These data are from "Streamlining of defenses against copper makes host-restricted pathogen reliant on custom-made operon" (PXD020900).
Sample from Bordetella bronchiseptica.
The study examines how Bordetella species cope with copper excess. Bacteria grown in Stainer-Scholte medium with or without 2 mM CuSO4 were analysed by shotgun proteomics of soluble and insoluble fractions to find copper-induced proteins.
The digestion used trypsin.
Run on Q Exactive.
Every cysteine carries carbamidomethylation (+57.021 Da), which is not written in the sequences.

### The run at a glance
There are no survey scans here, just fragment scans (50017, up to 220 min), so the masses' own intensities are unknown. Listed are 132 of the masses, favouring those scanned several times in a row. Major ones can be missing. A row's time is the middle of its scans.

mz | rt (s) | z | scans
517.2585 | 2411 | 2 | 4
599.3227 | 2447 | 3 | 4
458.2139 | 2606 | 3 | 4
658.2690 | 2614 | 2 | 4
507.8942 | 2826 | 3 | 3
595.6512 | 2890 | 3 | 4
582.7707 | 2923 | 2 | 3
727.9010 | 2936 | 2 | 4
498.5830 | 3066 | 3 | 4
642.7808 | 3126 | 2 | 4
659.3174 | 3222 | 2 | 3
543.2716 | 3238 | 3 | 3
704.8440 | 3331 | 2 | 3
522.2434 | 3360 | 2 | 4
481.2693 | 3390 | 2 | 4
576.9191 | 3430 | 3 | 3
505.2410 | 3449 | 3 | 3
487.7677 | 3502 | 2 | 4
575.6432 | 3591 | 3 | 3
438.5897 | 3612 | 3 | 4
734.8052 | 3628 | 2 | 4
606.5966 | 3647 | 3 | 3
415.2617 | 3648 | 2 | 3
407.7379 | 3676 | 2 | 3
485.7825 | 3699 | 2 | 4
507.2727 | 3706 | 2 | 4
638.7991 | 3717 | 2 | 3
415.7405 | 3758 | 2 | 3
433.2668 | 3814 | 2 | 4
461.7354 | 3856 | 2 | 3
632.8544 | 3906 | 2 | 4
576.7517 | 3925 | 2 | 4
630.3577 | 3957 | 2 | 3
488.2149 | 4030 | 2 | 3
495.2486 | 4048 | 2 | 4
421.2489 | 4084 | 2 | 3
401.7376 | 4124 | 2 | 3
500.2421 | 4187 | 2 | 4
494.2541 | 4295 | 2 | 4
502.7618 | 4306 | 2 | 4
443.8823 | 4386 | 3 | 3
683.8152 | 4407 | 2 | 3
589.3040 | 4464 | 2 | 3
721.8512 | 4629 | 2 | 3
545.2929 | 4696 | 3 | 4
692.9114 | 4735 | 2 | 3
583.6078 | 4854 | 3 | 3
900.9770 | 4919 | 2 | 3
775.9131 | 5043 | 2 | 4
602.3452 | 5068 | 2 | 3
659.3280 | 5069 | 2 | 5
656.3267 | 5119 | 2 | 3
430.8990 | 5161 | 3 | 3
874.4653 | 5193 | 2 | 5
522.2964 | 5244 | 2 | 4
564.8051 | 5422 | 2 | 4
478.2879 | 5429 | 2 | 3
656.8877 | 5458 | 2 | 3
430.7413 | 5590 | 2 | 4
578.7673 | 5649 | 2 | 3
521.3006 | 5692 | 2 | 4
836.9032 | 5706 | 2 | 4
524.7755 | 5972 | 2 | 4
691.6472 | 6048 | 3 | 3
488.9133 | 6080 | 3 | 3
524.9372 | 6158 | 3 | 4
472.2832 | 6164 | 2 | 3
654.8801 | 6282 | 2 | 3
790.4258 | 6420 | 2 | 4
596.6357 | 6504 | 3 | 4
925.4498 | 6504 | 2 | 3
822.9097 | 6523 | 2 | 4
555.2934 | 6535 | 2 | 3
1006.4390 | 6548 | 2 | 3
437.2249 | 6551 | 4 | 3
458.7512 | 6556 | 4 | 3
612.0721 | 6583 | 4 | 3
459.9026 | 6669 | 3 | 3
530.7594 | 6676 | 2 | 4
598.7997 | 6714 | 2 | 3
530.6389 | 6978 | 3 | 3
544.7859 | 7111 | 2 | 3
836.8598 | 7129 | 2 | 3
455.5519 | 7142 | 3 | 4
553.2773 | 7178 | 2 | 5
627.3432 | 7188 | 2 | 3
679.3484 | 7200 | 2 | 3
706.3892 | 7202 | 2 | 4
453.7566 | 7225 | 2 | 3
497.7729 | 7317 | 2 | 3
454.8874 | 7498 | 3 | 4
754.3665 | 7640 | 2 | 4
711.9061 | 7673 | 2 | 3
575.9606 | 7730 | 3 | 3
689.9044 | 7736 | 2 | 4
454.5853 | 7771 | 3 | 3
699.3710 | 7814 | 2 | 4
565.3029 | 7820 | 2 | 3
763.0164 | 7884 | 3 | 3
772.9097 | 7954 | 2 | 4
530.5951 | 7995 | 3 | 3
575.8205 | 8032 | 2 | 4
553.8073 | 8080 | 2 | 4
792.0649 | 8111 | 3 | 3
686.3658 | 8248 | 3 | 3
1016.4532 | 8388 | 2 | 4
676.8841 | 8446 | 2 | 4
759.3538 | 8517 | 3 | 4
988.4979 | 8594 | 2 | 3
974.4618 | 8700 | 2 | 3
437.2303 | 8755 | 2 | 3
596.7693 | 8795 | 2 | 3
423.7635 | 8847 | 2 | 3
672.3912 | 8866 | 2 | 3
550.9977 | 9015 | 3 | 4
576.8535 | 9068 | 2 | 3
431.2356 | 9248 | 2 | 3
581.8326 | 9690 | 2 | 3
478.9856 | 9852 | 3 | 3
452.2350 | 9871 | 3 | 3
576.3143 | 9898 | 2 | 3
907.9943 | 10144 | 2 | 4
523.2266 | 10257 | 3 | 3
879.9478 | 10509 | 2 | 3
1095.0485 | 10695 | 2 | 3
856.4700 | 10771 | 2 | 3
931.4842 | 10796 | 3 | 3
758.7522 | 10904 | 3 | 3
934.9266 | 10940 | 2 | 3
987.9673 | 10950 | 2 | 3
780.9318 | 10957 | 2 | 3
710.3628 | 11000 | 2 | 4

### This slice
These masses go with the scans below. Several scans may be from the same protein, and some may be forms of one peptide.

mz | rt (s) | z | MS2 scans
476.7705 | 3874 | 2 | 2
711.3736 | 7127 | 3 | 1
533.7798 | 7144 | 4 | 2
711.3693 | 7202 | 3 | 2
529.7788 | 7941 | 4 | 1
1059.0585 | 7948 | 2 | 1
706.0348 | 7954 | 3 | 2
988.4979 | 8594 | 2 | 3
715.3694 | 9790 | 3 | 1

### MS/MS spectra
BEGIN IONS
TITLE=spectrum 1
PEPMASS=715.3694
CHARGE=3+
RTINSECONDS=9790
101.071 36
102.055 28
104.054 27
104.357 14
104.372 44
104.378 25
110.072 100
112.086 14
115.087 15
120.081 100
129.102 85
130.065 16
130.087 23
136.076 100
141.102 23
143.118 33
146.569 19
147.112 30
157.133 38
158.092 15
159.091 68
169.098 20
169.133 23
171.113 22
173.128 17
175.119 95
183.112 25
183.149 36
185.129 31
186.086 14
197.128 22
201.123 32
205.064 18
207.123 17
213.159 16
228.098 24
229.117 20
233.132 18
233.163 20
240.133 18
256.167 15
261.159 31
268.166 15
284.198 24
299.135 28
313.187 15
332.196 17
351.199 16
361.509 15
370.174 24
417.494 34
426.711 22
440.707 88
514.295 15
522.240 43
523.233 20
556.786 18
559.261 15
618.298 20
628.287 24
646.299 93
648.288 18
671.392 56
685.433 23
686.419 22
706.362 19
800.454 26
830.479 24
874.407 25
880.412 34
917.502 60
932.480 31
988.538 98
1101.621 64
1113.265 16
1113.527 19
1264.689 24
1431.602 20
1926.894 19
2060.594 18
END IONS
First choice: [Formyl]-RGMVSSPHYLASGSGLEVLR
Confidence: very low, 25%
Other candidates: another sequence or form - moderate, 75%
Identified fragments:
102.055 → Imm-E
104.054 → Imm-M
110.072 → Imm-H
112.086 → Imm-R-NH3
136.076 → Imm-Y
158.092 → y1-NH3+
175.119 → y1+
440.707 → b8++
522.240 → b9++
559.261 → b5+
618.298 → a6+
628.287 → b6-H2O+
646.299 → b6+
686.419 → y6+
830.479 → y8+
880.412 → b8+
917.502 → y9+
988.538 → y10+
1101.621 → y11+
1264.689 → y12+

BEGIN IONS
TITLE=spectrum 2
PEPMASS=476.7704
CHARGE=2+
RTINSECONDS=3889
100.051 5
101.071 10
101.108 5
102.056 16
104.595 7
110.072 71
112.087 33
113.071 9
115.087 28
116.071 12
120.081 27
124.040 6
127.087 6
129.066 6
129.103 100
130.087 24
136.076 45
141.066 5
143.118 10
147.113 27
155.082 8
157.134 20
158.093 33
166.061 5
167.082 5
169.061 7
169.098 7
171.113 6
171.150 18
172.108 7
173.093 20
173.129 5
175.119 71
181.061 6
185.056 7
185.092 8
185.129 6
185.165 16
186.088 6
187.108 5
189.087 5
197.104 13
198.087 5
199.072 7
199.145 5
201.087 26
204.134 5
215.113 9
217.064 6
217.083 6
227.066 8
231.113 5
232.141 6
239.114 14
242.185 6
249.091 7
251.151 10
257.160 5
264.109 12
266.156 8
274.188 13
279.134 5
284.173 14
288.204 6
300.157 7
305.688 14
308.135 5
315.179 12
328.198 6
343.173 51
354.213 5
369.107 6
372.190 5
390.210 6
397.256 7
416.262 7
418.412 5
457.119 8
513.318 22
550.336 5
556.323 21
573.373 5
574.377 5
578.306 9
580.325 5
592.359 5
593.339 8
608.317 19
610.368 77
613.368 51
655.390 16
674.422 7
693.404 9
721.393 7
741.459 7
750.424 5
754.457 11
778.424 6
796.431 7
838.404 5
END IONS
First choice: [Formyl]-TGRPPALGR
Confidence: high, 85%
Other candidates: another sequence or form - very low, 15%
Identified fragments:
102.056 → a1+
112.087 → Imm-R-NH3
158.093 → y1-NH3+
169.061 → b2-H2O+
175.119 → y1+
215.113 → y2-NH3+
232.141 → y2+
257.160 → y5++
305.688 → y6++
315.179 → a3+
328.198 → y3-NH3+
343.173 → b3+
416.262 → y4+
513.318 → y5+
580.325 → a6+
593.339 → y6-NH3+
608.317 → b6+
610.368 → y6+
693.404 → a7+
721.393 → b7+
750.424 → a8+
778.424 → b8+

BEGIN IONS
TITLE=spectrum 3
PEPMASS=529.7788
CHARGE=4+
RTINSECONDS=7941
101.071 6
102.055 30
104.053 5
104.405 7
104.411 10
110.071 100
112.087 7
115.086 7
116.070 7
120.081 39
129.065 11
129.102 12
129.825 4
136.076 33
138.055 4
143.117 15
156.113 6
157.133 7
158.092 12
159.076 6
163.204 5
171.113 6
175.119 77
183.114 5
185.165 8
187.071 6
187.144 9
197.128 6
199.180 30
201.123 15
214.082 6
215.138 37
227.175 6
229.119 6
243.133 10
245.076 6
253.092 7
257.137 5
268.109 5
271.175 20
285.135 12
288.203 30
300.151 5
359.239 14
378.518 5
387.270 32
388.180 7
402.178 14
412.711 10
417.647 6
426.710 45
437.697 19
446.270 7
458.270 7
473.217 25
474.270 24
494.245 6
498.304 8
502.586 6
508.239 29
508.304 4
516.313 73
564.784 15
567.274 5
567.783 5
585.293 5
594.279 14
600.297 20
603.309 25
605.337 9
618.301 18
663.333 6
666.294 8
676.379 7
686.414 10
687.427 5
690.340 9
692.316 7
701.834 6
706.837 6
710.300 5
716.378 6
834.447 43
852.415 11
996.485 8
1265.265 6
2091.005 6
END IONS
First choice: RGMVSSPHYLASGSGLEVLR
Confidence: very high, 99%
Identified fragments:
102.055 → Imm-E
104.053 → Imm-M
110.071 → Imm-H
112.087 → Imm-R-NH3
136.076 → Imm-Y
143.117 → internal-GL-CO
158.092 → y1-NH3+
159.076 → internal-AS
171.113 → internal-GL
175.119 → y1+
201.123 → internal-EV-CO
215.138 → internal-LE-CO
229.119 → internal-EV
243.133 → internal-LE
271.175 → y2-NH3+
288.203 → y2+
387.270 → y3+
426.710 → b8++
498.304 → y4-H2O+
508.239 → b9++
516.313 → y4+
564.784 → b10++
600.297 → b11++
618.301 → b6+
686.414 → y6+
706.837 → b14-H2O++
852.415 → b8+

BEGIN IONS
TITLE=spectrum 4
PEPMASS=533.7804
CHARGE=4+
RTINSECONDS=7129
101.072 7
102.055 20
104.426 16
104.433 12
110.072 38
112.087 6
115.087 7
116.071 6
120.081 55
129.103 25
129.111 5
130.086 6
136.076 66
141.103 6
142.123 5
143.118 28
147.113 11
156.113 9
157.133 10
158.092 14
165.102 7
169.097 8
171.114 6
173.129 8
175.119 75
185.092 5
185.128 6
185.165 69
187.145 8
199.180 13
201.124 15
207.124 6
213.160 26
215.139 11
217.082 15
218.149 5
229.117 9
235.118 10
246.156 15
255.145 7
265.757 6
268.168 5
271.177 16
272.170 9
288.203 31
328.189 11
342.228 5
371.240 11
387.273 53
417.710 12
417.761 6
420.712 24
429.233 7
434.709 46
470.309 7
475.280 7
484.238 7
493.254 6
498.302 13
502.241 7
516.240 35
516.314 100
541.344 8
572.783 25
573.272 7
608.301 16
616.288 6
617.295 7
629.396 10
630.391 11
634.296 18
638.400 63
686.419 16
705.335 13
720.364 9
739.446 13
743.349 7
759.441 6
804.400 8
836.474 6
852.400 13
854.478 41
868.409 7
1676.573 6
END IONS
Compared with scan 3, this peptide measures about 16.01 Da heavier. The peaks in common include scan 3's y1+, y2+, y3+, y4+ and y6+. Shifted by that mass, divided by the ion's charge: scan 3's b6+ to 634.296, b8+ to 868.409, b8++ to 434.709, b9++ to 516.240, b10++ to 572.783.
First choice: RGM[Oxidation]VSSPHYLASGSGLEVLR
Confidence: very high, 99%
Identified fragments:
102.055 → Imm-E
110.072 → Imm-H
112.087 → Imm-R-NH3
129.111 → a1+
136.076 → Imm-Y
143.118 → internal-GL-CO
157.133 → internal-LA-CO
158.092 → y1-NH3+
171.114 → internal-GL
175.119 → y1+
185.092 → internal-SP
185.128 → internal-LA
185.165 → internal-VL-CO
201.124 → internal-EV-CO
207.124 → internal-PH-CO
213.160 → internal-VL
229.117 → internal-EV
235.118 → internal-PH
271.177 → y2-NH3+
288.203 → y2+
387.273 → y3+
434.709 → b8++
498.302 → y4-H2O+
516.240 → b9++
516.314 → y4+
572.783 → b10++
608.301 → b11++
616.288 → b6-H2O+
629.396 → y5+
634.296 → b6+
686.419 → y6+
743.349 → b15-H2O++
868.409 → b8+

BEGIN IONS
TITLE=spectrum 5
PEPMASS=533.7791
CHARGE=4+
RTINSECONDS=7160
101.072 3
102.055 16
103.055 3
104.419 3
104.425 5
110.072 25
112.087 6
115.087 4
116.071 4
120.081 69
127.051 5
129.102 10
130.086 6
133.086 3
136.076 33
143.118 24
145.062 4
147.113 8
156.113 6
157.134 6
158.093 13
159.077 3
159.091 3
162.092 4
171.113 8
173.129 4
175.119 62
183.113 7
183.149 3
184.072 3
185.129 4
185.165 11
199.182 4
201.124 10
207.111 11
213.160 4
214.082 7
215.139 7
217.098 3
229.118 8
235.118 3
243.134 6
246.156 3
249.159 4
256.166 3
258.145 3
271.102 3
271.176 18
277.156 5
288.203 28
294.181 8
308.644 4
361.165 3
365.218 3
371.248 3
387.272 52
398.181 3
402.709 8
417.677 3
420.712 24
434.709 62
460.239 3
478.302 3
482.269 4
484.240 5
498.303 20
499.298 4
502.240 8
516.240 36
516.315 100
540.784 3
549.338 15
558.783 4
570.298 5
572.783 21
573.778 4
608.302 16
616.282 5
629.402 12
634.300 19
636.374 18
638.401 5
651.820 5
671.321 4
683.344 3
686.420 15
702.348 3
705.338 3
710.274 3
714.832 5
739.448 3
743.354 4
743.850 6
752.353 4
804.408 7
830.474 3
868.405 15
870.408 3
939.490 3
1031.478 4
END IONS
Same precursor as scan 4. The peaks in common include that scan's b10++, b11++, y1+, y2+, y3+, y4+, y5+ and y6+.
First choice: RGM[Oxidation]VSSPHYLASGSGLEVLR
Confidence: very high, 99%
Identified fragments:
102.055 → Imm-E
110.072 → Imm-H
112.087 → Imm-R-NH3
127.051 → internal-SG-H2O
136.076 → Imm-Y
143.118 → internal-GL-CO
145.062 → internal-SG
157.134 → internal-LA-CO
158.093 → y1-NH3+
159.077 → internal-AS
171.113 → internal-GL
175.119 → y1+
185.129 → internal-LA
185.165 → internal-VL-CO
201.124 → internal-EV-CO
213.160 → internal-VL
215.139 → internal-LE-CO
229.118 → internal-EV
235.118 → internal-PH
243.134 → internal-LE
249.159 → internal-YL-CO
258.145 → internal-SGL
271.176 → y2-NH3+
277.156 → internal-YL
288.203 → y2+
308.644 → b6-H2O++
361.165 → b3+
387.272 → y3+
398.181 → internal-PHY
434.709 → b8++
460.239 → b4+
498.303 → y4-H2O+
516.240 → b9++
516.315 → y4+
570.298 → b6-CH4SO+
572.783 → b10++
608.302 → b11++
616.282 → b6-H2O+
629.402 → y5+
634.300 → b6+
651.820 → b12++
671.321 → b13-H2O++
686.420 → y6+
714.832 → b14-H2O++
743.354 → b15-H2O++
743.850 → b15-H2O++ M+1
752.353 → b15++
804.408 → b8-CH4SO+
830.474 → y8+
868.405 → b8+
1031.478 → b9+

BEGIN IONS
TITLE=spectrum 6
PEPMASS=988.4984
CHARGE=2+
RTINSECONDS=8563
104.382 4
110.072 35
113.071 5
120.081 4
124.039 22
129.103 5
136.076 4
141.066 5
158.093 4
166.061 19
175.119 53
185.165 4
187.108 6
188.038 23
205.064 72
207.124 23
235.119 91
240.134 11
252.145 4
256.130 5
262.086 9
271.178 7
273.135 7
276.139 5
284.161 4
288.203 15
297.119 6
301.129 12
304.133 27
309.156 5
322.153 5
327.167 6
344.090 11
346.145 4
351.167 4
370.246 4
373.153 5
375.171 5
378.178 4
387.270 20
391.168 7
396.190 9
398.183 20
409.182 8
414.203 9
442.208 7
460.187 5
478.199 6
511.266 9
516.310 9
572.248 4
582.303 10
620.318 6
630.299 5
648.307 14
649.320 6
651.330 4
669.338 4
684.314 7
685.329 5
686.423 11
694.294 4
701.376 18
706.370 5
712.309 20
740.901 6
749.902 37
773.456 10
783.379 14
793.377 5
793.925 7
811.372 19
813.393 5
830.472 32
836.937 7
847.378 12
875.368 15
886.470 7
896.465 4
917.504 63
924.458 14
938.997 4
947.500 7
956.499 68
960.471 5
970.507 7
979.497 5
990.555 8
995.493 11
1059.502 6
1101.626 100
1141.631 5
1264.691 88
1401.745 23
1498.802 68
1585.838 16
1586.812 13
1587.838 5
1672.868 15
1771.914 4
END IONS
Compared with scan 5, the neutral mass is about 156.11 Da lighter. Shared peaks include scan 5's y1+, y2+, y3+, y4+, y6+ and y8+. Moved by the same mass: that scan's b3+ to 205.064 (b2+ here), b4+ to 304.133 (b3+ here), b6+ to 478.199 (b5+ here), b8+ to 712.309 (b7+ here), b9+ to 875.368 (b8+ here).
First choice: GM[Oxidation]VSSPHYLASGSGLEVLR
Confidence: very high, 99%
Identified fragments:
110.072 → Imm-H
136.076 → Imm-Y
141.066 → b2-CH4SO+
158.093 → y1-NH3+
175.119 → y1+
187.108 → internal-VS
205.064 → b2+
207.124 → internal-PH-CO
235.119 → internal-PH
240.134 → b3-CH4SO+
271.178 → y2-NH3+
273.135 → internal-HY-CO
276.139 → a3+
288.203 → y2+
301.129 → internal-HY
304.133 → b3+
322.153 → internal-SPH
327.167 → b4-CH4SO+
370.246 → y3-NH3+
373.153 → b4-H2O+
387.270 → y3+
391.168 → b4+
398.183 → internal-PHY
409.182 → internal-SSPH
460.187 → b5-H2O+
478.199 → b5+
511.266 → internal-PHYL
516.310 → y4+
582.303 → internal-PHYLA
648.307 → b7-CH4SO+
669.338 → internal-PHYLAS
684.314 → a7+
686.423 → y6+
694.294 → b7-H2O+
701.376 → y13++
712.309 → b7+
740.901 → y14-H2O++
749.902 → y14++
773.456 → y7+
811.372 → b8-CH4SO+
830.472 → y8+
836.937 → y16++
847.378 → a8+
875.368 → b8+
886.470 → y17++
917.504 → y9+
924.458 → b9-CH4SO+
956.499 → prec-CH4SO++
979.497 → prec-H2O++
995.493 → b10-CH4SO+
1059.502 → b10+
1101.626 → y11+
1264.691 → y12+
1401.745 → y13+
1498.802 → y14+
1585.838 → y15+
1672.868 → y16+
1771.914 → y17+

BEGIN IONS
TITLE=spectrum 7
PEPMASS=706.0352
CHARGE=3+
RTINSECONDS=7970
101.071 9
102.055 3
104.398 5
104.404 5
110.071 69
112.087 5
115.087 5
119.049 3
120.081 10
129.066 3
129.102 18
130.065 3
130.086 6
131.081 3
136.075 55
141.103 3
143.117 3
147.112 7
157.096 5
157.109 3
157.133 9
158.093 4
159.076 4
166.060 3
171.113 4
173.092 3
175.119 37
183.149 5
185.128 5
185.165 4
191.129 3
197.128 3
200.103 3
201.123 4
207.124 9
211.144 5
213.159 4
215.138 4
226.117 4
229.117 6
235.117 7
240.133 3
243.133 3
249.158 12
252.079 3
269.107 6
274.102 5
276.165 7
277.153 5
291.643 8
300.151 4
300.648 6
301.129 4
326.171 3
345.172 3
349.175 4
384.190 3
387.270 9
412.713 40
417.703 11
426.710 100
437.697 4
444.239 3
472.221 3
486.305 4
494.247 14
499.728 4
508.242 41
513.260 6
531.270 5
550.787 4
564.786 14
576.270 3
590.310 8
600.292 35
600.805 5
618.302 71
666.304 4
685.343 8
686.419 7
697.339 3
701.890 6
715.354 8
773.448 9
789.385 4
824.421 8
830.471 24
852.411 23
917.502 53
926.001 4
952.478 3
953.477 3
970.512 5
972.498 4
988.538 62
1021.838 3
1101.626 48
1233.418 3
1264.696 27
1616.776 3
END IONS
The same neutral mass as scan 3, in a different charge state and at about the same time. Recurring here: scan 3's b6+, b8+, b8++, b9++, b10++, y1+, y3+ and y6+.
First choice: RGMVSSPHYLASGSGLEVLR
Confidence: very high, 99%
Identified fragments:
102.055 → Imm-E
110.071 → Imm-H
112.087 → Imm-R-NH3
131.081 → internal-AS-CO
136.075 → Imm-Y
143.117 → internal-GL-CO
157.109 → y1-H2O+
157.133 → internal-LA-CO
158.093 → y1-NH3+
159.076 → internal-AS
171.113 → internal-GL
175.119 → y1+
185.128 → internal-LA
185.165 → internal-VL-CO
201.123 → internal-EV-CO
207.124 → internal-PH-CO
213.159 → internal-VL
215.138 → internal-LE-CO
229.117 → internal-EV
235.117 → internal-PH
243.133 → internal-LE
249.158 → internal-YL-CO
277.153 → internal-YL
300.648 → b6-H2O++
301.129 → internal-HY
345.172 → b3+
349.175 → b7-H2O++
387.270 → y3+
417.703 → b8-H2O++
426.710 → b8++
444.239 → b4+
499.728 → b9-NH3++
508.242 → b9++
513.260 → b5-H2O+
531.270 → b5+
564.786 → b10++
590.310 → a6+
618.302 → b6+
686.419 → y6+
697.339 → b7-H2O+
715.354 → b7+
773.448 → y7+
824.421 → a8+
830.471 → y8+
852.411 → b8+
917.502 → y9+
988.538 → y10+
1101.626 → y11+
1264.696 → y12+

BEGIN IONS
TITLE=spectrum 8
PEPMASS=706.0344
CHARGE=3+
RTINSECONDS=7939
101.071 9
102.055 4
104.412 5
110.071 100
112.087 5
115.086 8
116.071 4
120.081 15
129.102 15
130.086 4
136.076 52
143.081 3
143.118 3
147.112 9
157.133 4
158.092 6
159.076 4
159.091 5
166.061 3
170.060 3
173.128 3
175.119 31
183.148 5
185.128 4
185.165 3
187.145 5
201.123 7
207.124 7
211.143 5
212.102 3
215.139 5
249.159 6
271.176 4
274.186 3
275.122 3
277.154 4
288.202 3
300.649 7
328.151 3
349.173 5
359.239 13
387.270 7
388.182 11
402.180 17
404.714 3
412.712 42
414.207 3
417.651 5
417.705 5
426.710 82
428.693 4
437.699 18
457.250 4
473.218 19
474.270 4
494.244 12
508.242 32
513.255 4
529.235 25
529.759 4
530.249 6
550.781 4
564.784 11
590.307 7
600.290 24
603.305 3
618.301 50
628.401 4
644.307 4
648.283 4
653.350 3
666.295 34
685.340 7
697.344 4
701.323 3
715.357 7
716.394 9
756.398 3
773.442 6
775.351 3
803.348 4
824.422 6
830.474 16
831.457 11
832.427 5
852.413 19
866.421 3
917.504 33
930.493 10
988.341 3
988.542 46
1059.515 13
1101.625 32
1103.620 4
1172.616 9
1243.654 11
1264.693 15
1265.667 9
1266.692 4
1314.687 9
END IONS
Same precursor as scan 7. The peaks in common include that scan's b10++, y1+, y3+, y8+, y9+, y10+, y11+ and y12+.
First choice: RGMVSSPHYLASGSGLEVLR
Confidence: very high, 99%
Identified fragments:
102.055 → Imm-E
110.071 → Imm-H
112.087 → Imm-R-NH3
136.076 → Imm-Y
157.133 → internal-LA-CO
158.092 → y1-NH3+
159.076 → internal-AS
175.119 → y1+
185.128 → internal-LA
249.159 → internal-YL-CO
271.176 → y2-NH3+
277.154 → internal-YL
288.202 → y2+
300.649 → b6-H2O++
349.173 → b7-H2O++
387.270 → y3+
417.705 → b8-H2O++
426.710 → b8++
508.242 → b9++
513.255 → b5-H2O+
564.784 → b10++
590.307 → a6+
600.290 → b6-H2O+
618.301 → b6+
697.344 → b7-H2O+
715.357 → b7+
824.422 → a8+
830.474 → y8+
852.413 → b8+
917.504 → y9+
988.542 → y10+
1101.625 → y11+
1264.693 → y12+
Probably co-isolated: ARGEDHHAAIEVDLEDALR (3+), giving y3+ 359.239, b4+ 414.207, y4+ 474.270, b5+ 529.235, y5+ 603.305, b6+ 666.295, y6+ 716.394, b7+ 803.348, y8+ 930.493, y10+ 1172.616, y11+ 1243.654, y12+ 1314.687

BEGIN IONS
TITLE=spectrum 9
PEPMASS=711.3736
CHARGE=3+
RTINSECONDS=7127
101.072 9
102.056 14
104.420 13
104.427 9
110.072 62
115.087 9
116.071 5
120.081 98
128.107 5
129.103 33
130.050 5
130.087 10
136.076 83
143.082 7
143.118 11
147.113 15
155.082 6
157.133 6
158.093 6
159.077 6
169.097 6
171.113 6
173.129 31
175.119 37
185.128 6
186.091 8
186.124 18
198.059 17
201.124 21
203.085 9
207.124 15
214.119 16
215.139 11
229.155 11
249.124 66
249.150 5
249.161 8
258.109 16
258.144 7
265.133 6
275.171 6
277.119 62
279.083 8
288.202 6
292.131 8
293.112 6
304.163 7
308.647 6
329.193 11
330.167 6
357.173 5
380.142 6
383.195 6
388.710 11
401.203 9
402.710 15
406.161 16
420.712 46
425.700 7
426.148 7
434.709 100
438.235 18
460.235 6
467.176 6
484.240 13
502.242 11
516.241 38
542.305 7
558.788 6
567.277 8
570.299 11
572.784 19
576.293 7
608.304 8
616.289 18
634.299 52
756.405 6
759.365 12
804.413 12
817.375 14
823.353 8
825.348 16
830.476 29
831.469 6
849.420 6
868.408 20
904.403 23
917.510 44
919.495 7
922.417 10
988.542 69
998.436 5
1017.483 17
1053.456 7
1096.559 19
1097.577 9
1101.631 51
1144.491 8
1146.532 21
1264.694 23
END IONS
Same neutral mass as scan 4, in a different charge state and at about the same time. Shared peaks include that scan's b6+, b8+, b8++, b9++, b10++, b11++, y1+ and y2+.
First choice: RGM[Oxidation]VSSPHYLASGSGLEVLR
Confidence: high, 90%
Identified fragments:
102.056 → Imm-E
110.072 → Imm-H
136.076 → Imm-Y
158.093 → y1-NH3+
175.119 → y1+
258.144 → internal-SGL
265.133 → b5-H2O++
288.202 → y2+
308.647 → b6-H2O++
357.173 → b7-H2O++
425.700 → b8-H2O++
434.709 → b8++
460.235 → b4+
516.241 → b9++
570.299 → b6-CH4SO+
572.784 → b10++
608.304 → b11++
616.289 → b6-H2O+
634.299 → b6+
804.413 → b8-CH4SO+
830.476 → y8+
868.408 → b8+
917.510 → y9+
988.542 → y10+
1101.631 → y11+
1264.694 → y12+
Probably co-isolated: FEELSSYEYQK (2+), giving y1+ 147.113, y2+ 275.171, b2+ 277.119, b3+ 406.161, y3+ 438.235, y4+ 567.277, y6+ 817.375, y7+ 904.403, y9+ 1146.532

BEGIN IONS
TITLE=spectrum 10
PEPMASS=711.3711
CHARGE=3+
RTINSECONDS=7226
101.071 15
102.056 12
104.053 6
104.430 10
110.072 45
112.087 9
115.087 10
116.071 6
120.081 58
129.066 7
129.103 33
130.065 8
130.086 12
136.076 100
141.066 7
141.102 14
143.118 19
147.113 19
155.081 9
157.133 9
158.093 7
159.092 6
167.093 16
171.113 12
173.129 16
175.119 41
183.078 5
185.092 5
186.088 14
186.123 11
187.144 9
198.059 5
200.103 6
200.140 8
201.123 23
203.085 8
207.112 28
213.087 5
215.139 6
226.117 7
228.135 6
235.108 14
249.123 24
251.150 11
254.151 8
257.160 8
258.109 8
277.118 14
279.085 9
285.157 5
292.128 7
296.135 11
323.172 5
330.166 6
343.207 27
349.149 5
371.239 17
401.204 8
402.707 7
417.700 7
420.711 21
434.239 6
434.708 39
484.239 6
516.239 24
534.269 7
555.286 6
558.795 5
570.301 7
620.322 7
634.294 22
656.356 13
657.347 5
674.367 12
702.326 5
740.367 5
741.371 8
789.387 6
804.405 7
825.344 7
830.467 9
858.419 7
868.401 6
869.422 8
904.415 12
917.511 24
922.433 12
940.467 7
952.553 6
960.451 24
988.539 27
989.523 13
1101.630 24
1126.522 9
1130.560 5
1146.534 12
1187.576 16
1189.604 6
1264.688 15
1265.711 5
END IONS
The same neutral mass as scan 4, at another charge, but 2 min later. Recurring here: that scan's b6+, b8+, b8++, b9++ and y1+.
First choice: RGM[Oxidation]VSSPHYLASGSGLEVLR
Confidence: high, 90%
Identified fragments:
102.056 → Imm-E
104.053 → Imm-M
110.072 → Imm-H
112.087 → Imm-R-NH3
136.076 → Imm-Y
158.093 → y1-NH3+
175.119 → y1+
434.708 → b8++
516.239 → b9++
570.301 → b6-CH4SO+
634.294 → b6+
804.405 → b8-CH4SO+
830.467 → y8+
868.401 → b8+
917.511 → y9+
988.539 → y10+
1101.630 → y11+
1264.688 → y12+

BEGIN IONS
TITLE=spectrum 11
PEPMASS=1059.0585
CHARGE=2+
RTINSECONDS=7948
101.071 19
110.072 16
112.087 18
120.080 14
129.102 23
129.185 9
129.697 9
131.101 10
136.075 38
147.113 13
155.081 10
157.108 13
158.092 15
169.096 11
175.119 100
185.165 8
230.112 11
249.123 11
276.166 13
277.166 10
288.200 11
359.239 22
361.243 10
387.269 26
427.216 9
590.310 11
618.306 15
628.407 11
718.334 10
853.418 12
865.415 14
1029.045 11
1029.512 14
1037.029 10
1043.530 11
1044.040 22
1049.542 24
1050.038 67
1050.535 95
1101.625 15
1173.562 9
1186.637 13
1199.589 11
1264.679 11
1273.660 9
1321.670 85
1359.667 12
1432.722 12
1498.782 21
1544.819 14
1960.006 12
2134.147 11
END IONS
First choice: RGMVSSPHYLASGSGLEVLR with an M+1 precursor
Confidence: high, 90%
Identified fragments:
110.072 → Imm-H
112.087 → Imm-R-NH3
136.075 → Imm-Y
157.108 → y1-H2O+
158.092 → y1-NH3+
175.119 → y1+
288.200 → y2+
387.269 → y3+
427.216 → b4-NH3+
618.306 → b6+
865.415 → b17++
1049.542 → prec-H2O++
1050.038 → prec-NH3++
1050.535 → prec-NH3++ M+1
1101.625 → y11+
1199.589 → b11+
1264.679 → y12+
1498.782 → y14+
1960.006 → y19+

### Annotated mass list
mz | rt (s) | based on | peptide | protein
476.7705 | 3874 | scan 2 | [Formyl]-TGRPPALGR | Glutathione hydrolase proenzyme (A0ABR4RG73)
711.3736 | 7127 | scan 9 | RGM[Oxidation]VSSPHYLASGSGLEVLR | Glutathione hydrolase proenzyme (A0ABR4RG73)
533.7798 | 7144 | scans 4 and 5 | RGM[Oxidation]VSSPHYLASGSGLEVLR | Glutathione hydrolase proenzyme (A0ABR4RG73)
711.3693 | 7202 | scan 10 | RGM[Oxidation]VSSPHYLASGSGLEVLR | Glutathione hydrolase proenzyme (A0ABR4RG73)
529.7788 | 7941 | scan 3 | RGMVSSPHYLASGSGLEVLR | Glutathione hydrolase proenzyme (A0ABR4RG73)
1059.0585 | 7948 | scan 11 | RGMVSSPHYLASGSGLEVLR with an M+1 precursor | Glutathione hydrolase proenzyme (A0ABR4RG73)
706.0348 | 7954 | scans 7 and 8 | RGMVSSPHYLASGSGLEVLR | Glutathione hydrolase proenzyme (A0ABR4RG73)
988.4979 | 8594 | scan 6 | GM[Oxidation]VSSPHYLASGSGLEVLR | Glutathione hydrolase proenzyme (A0ABR4RG73)
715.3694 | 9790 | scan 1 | [Formyl]-RGMVSSPHYLASGSGLEVLR (only a guess) | Glutathione hydrolase proenzyme (A0ABR4RG73), if the peptide is right

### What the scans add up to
- Scans 2, 3, 4, 5, 6, 7, 8, 9, 10 and 11: 3 peptides of Glutathione hydrolase proenzyme (ggt_1, A0ABR4RG73). These scans cover residues 9-37 of its 553 residues. Scan 1 may belong here too.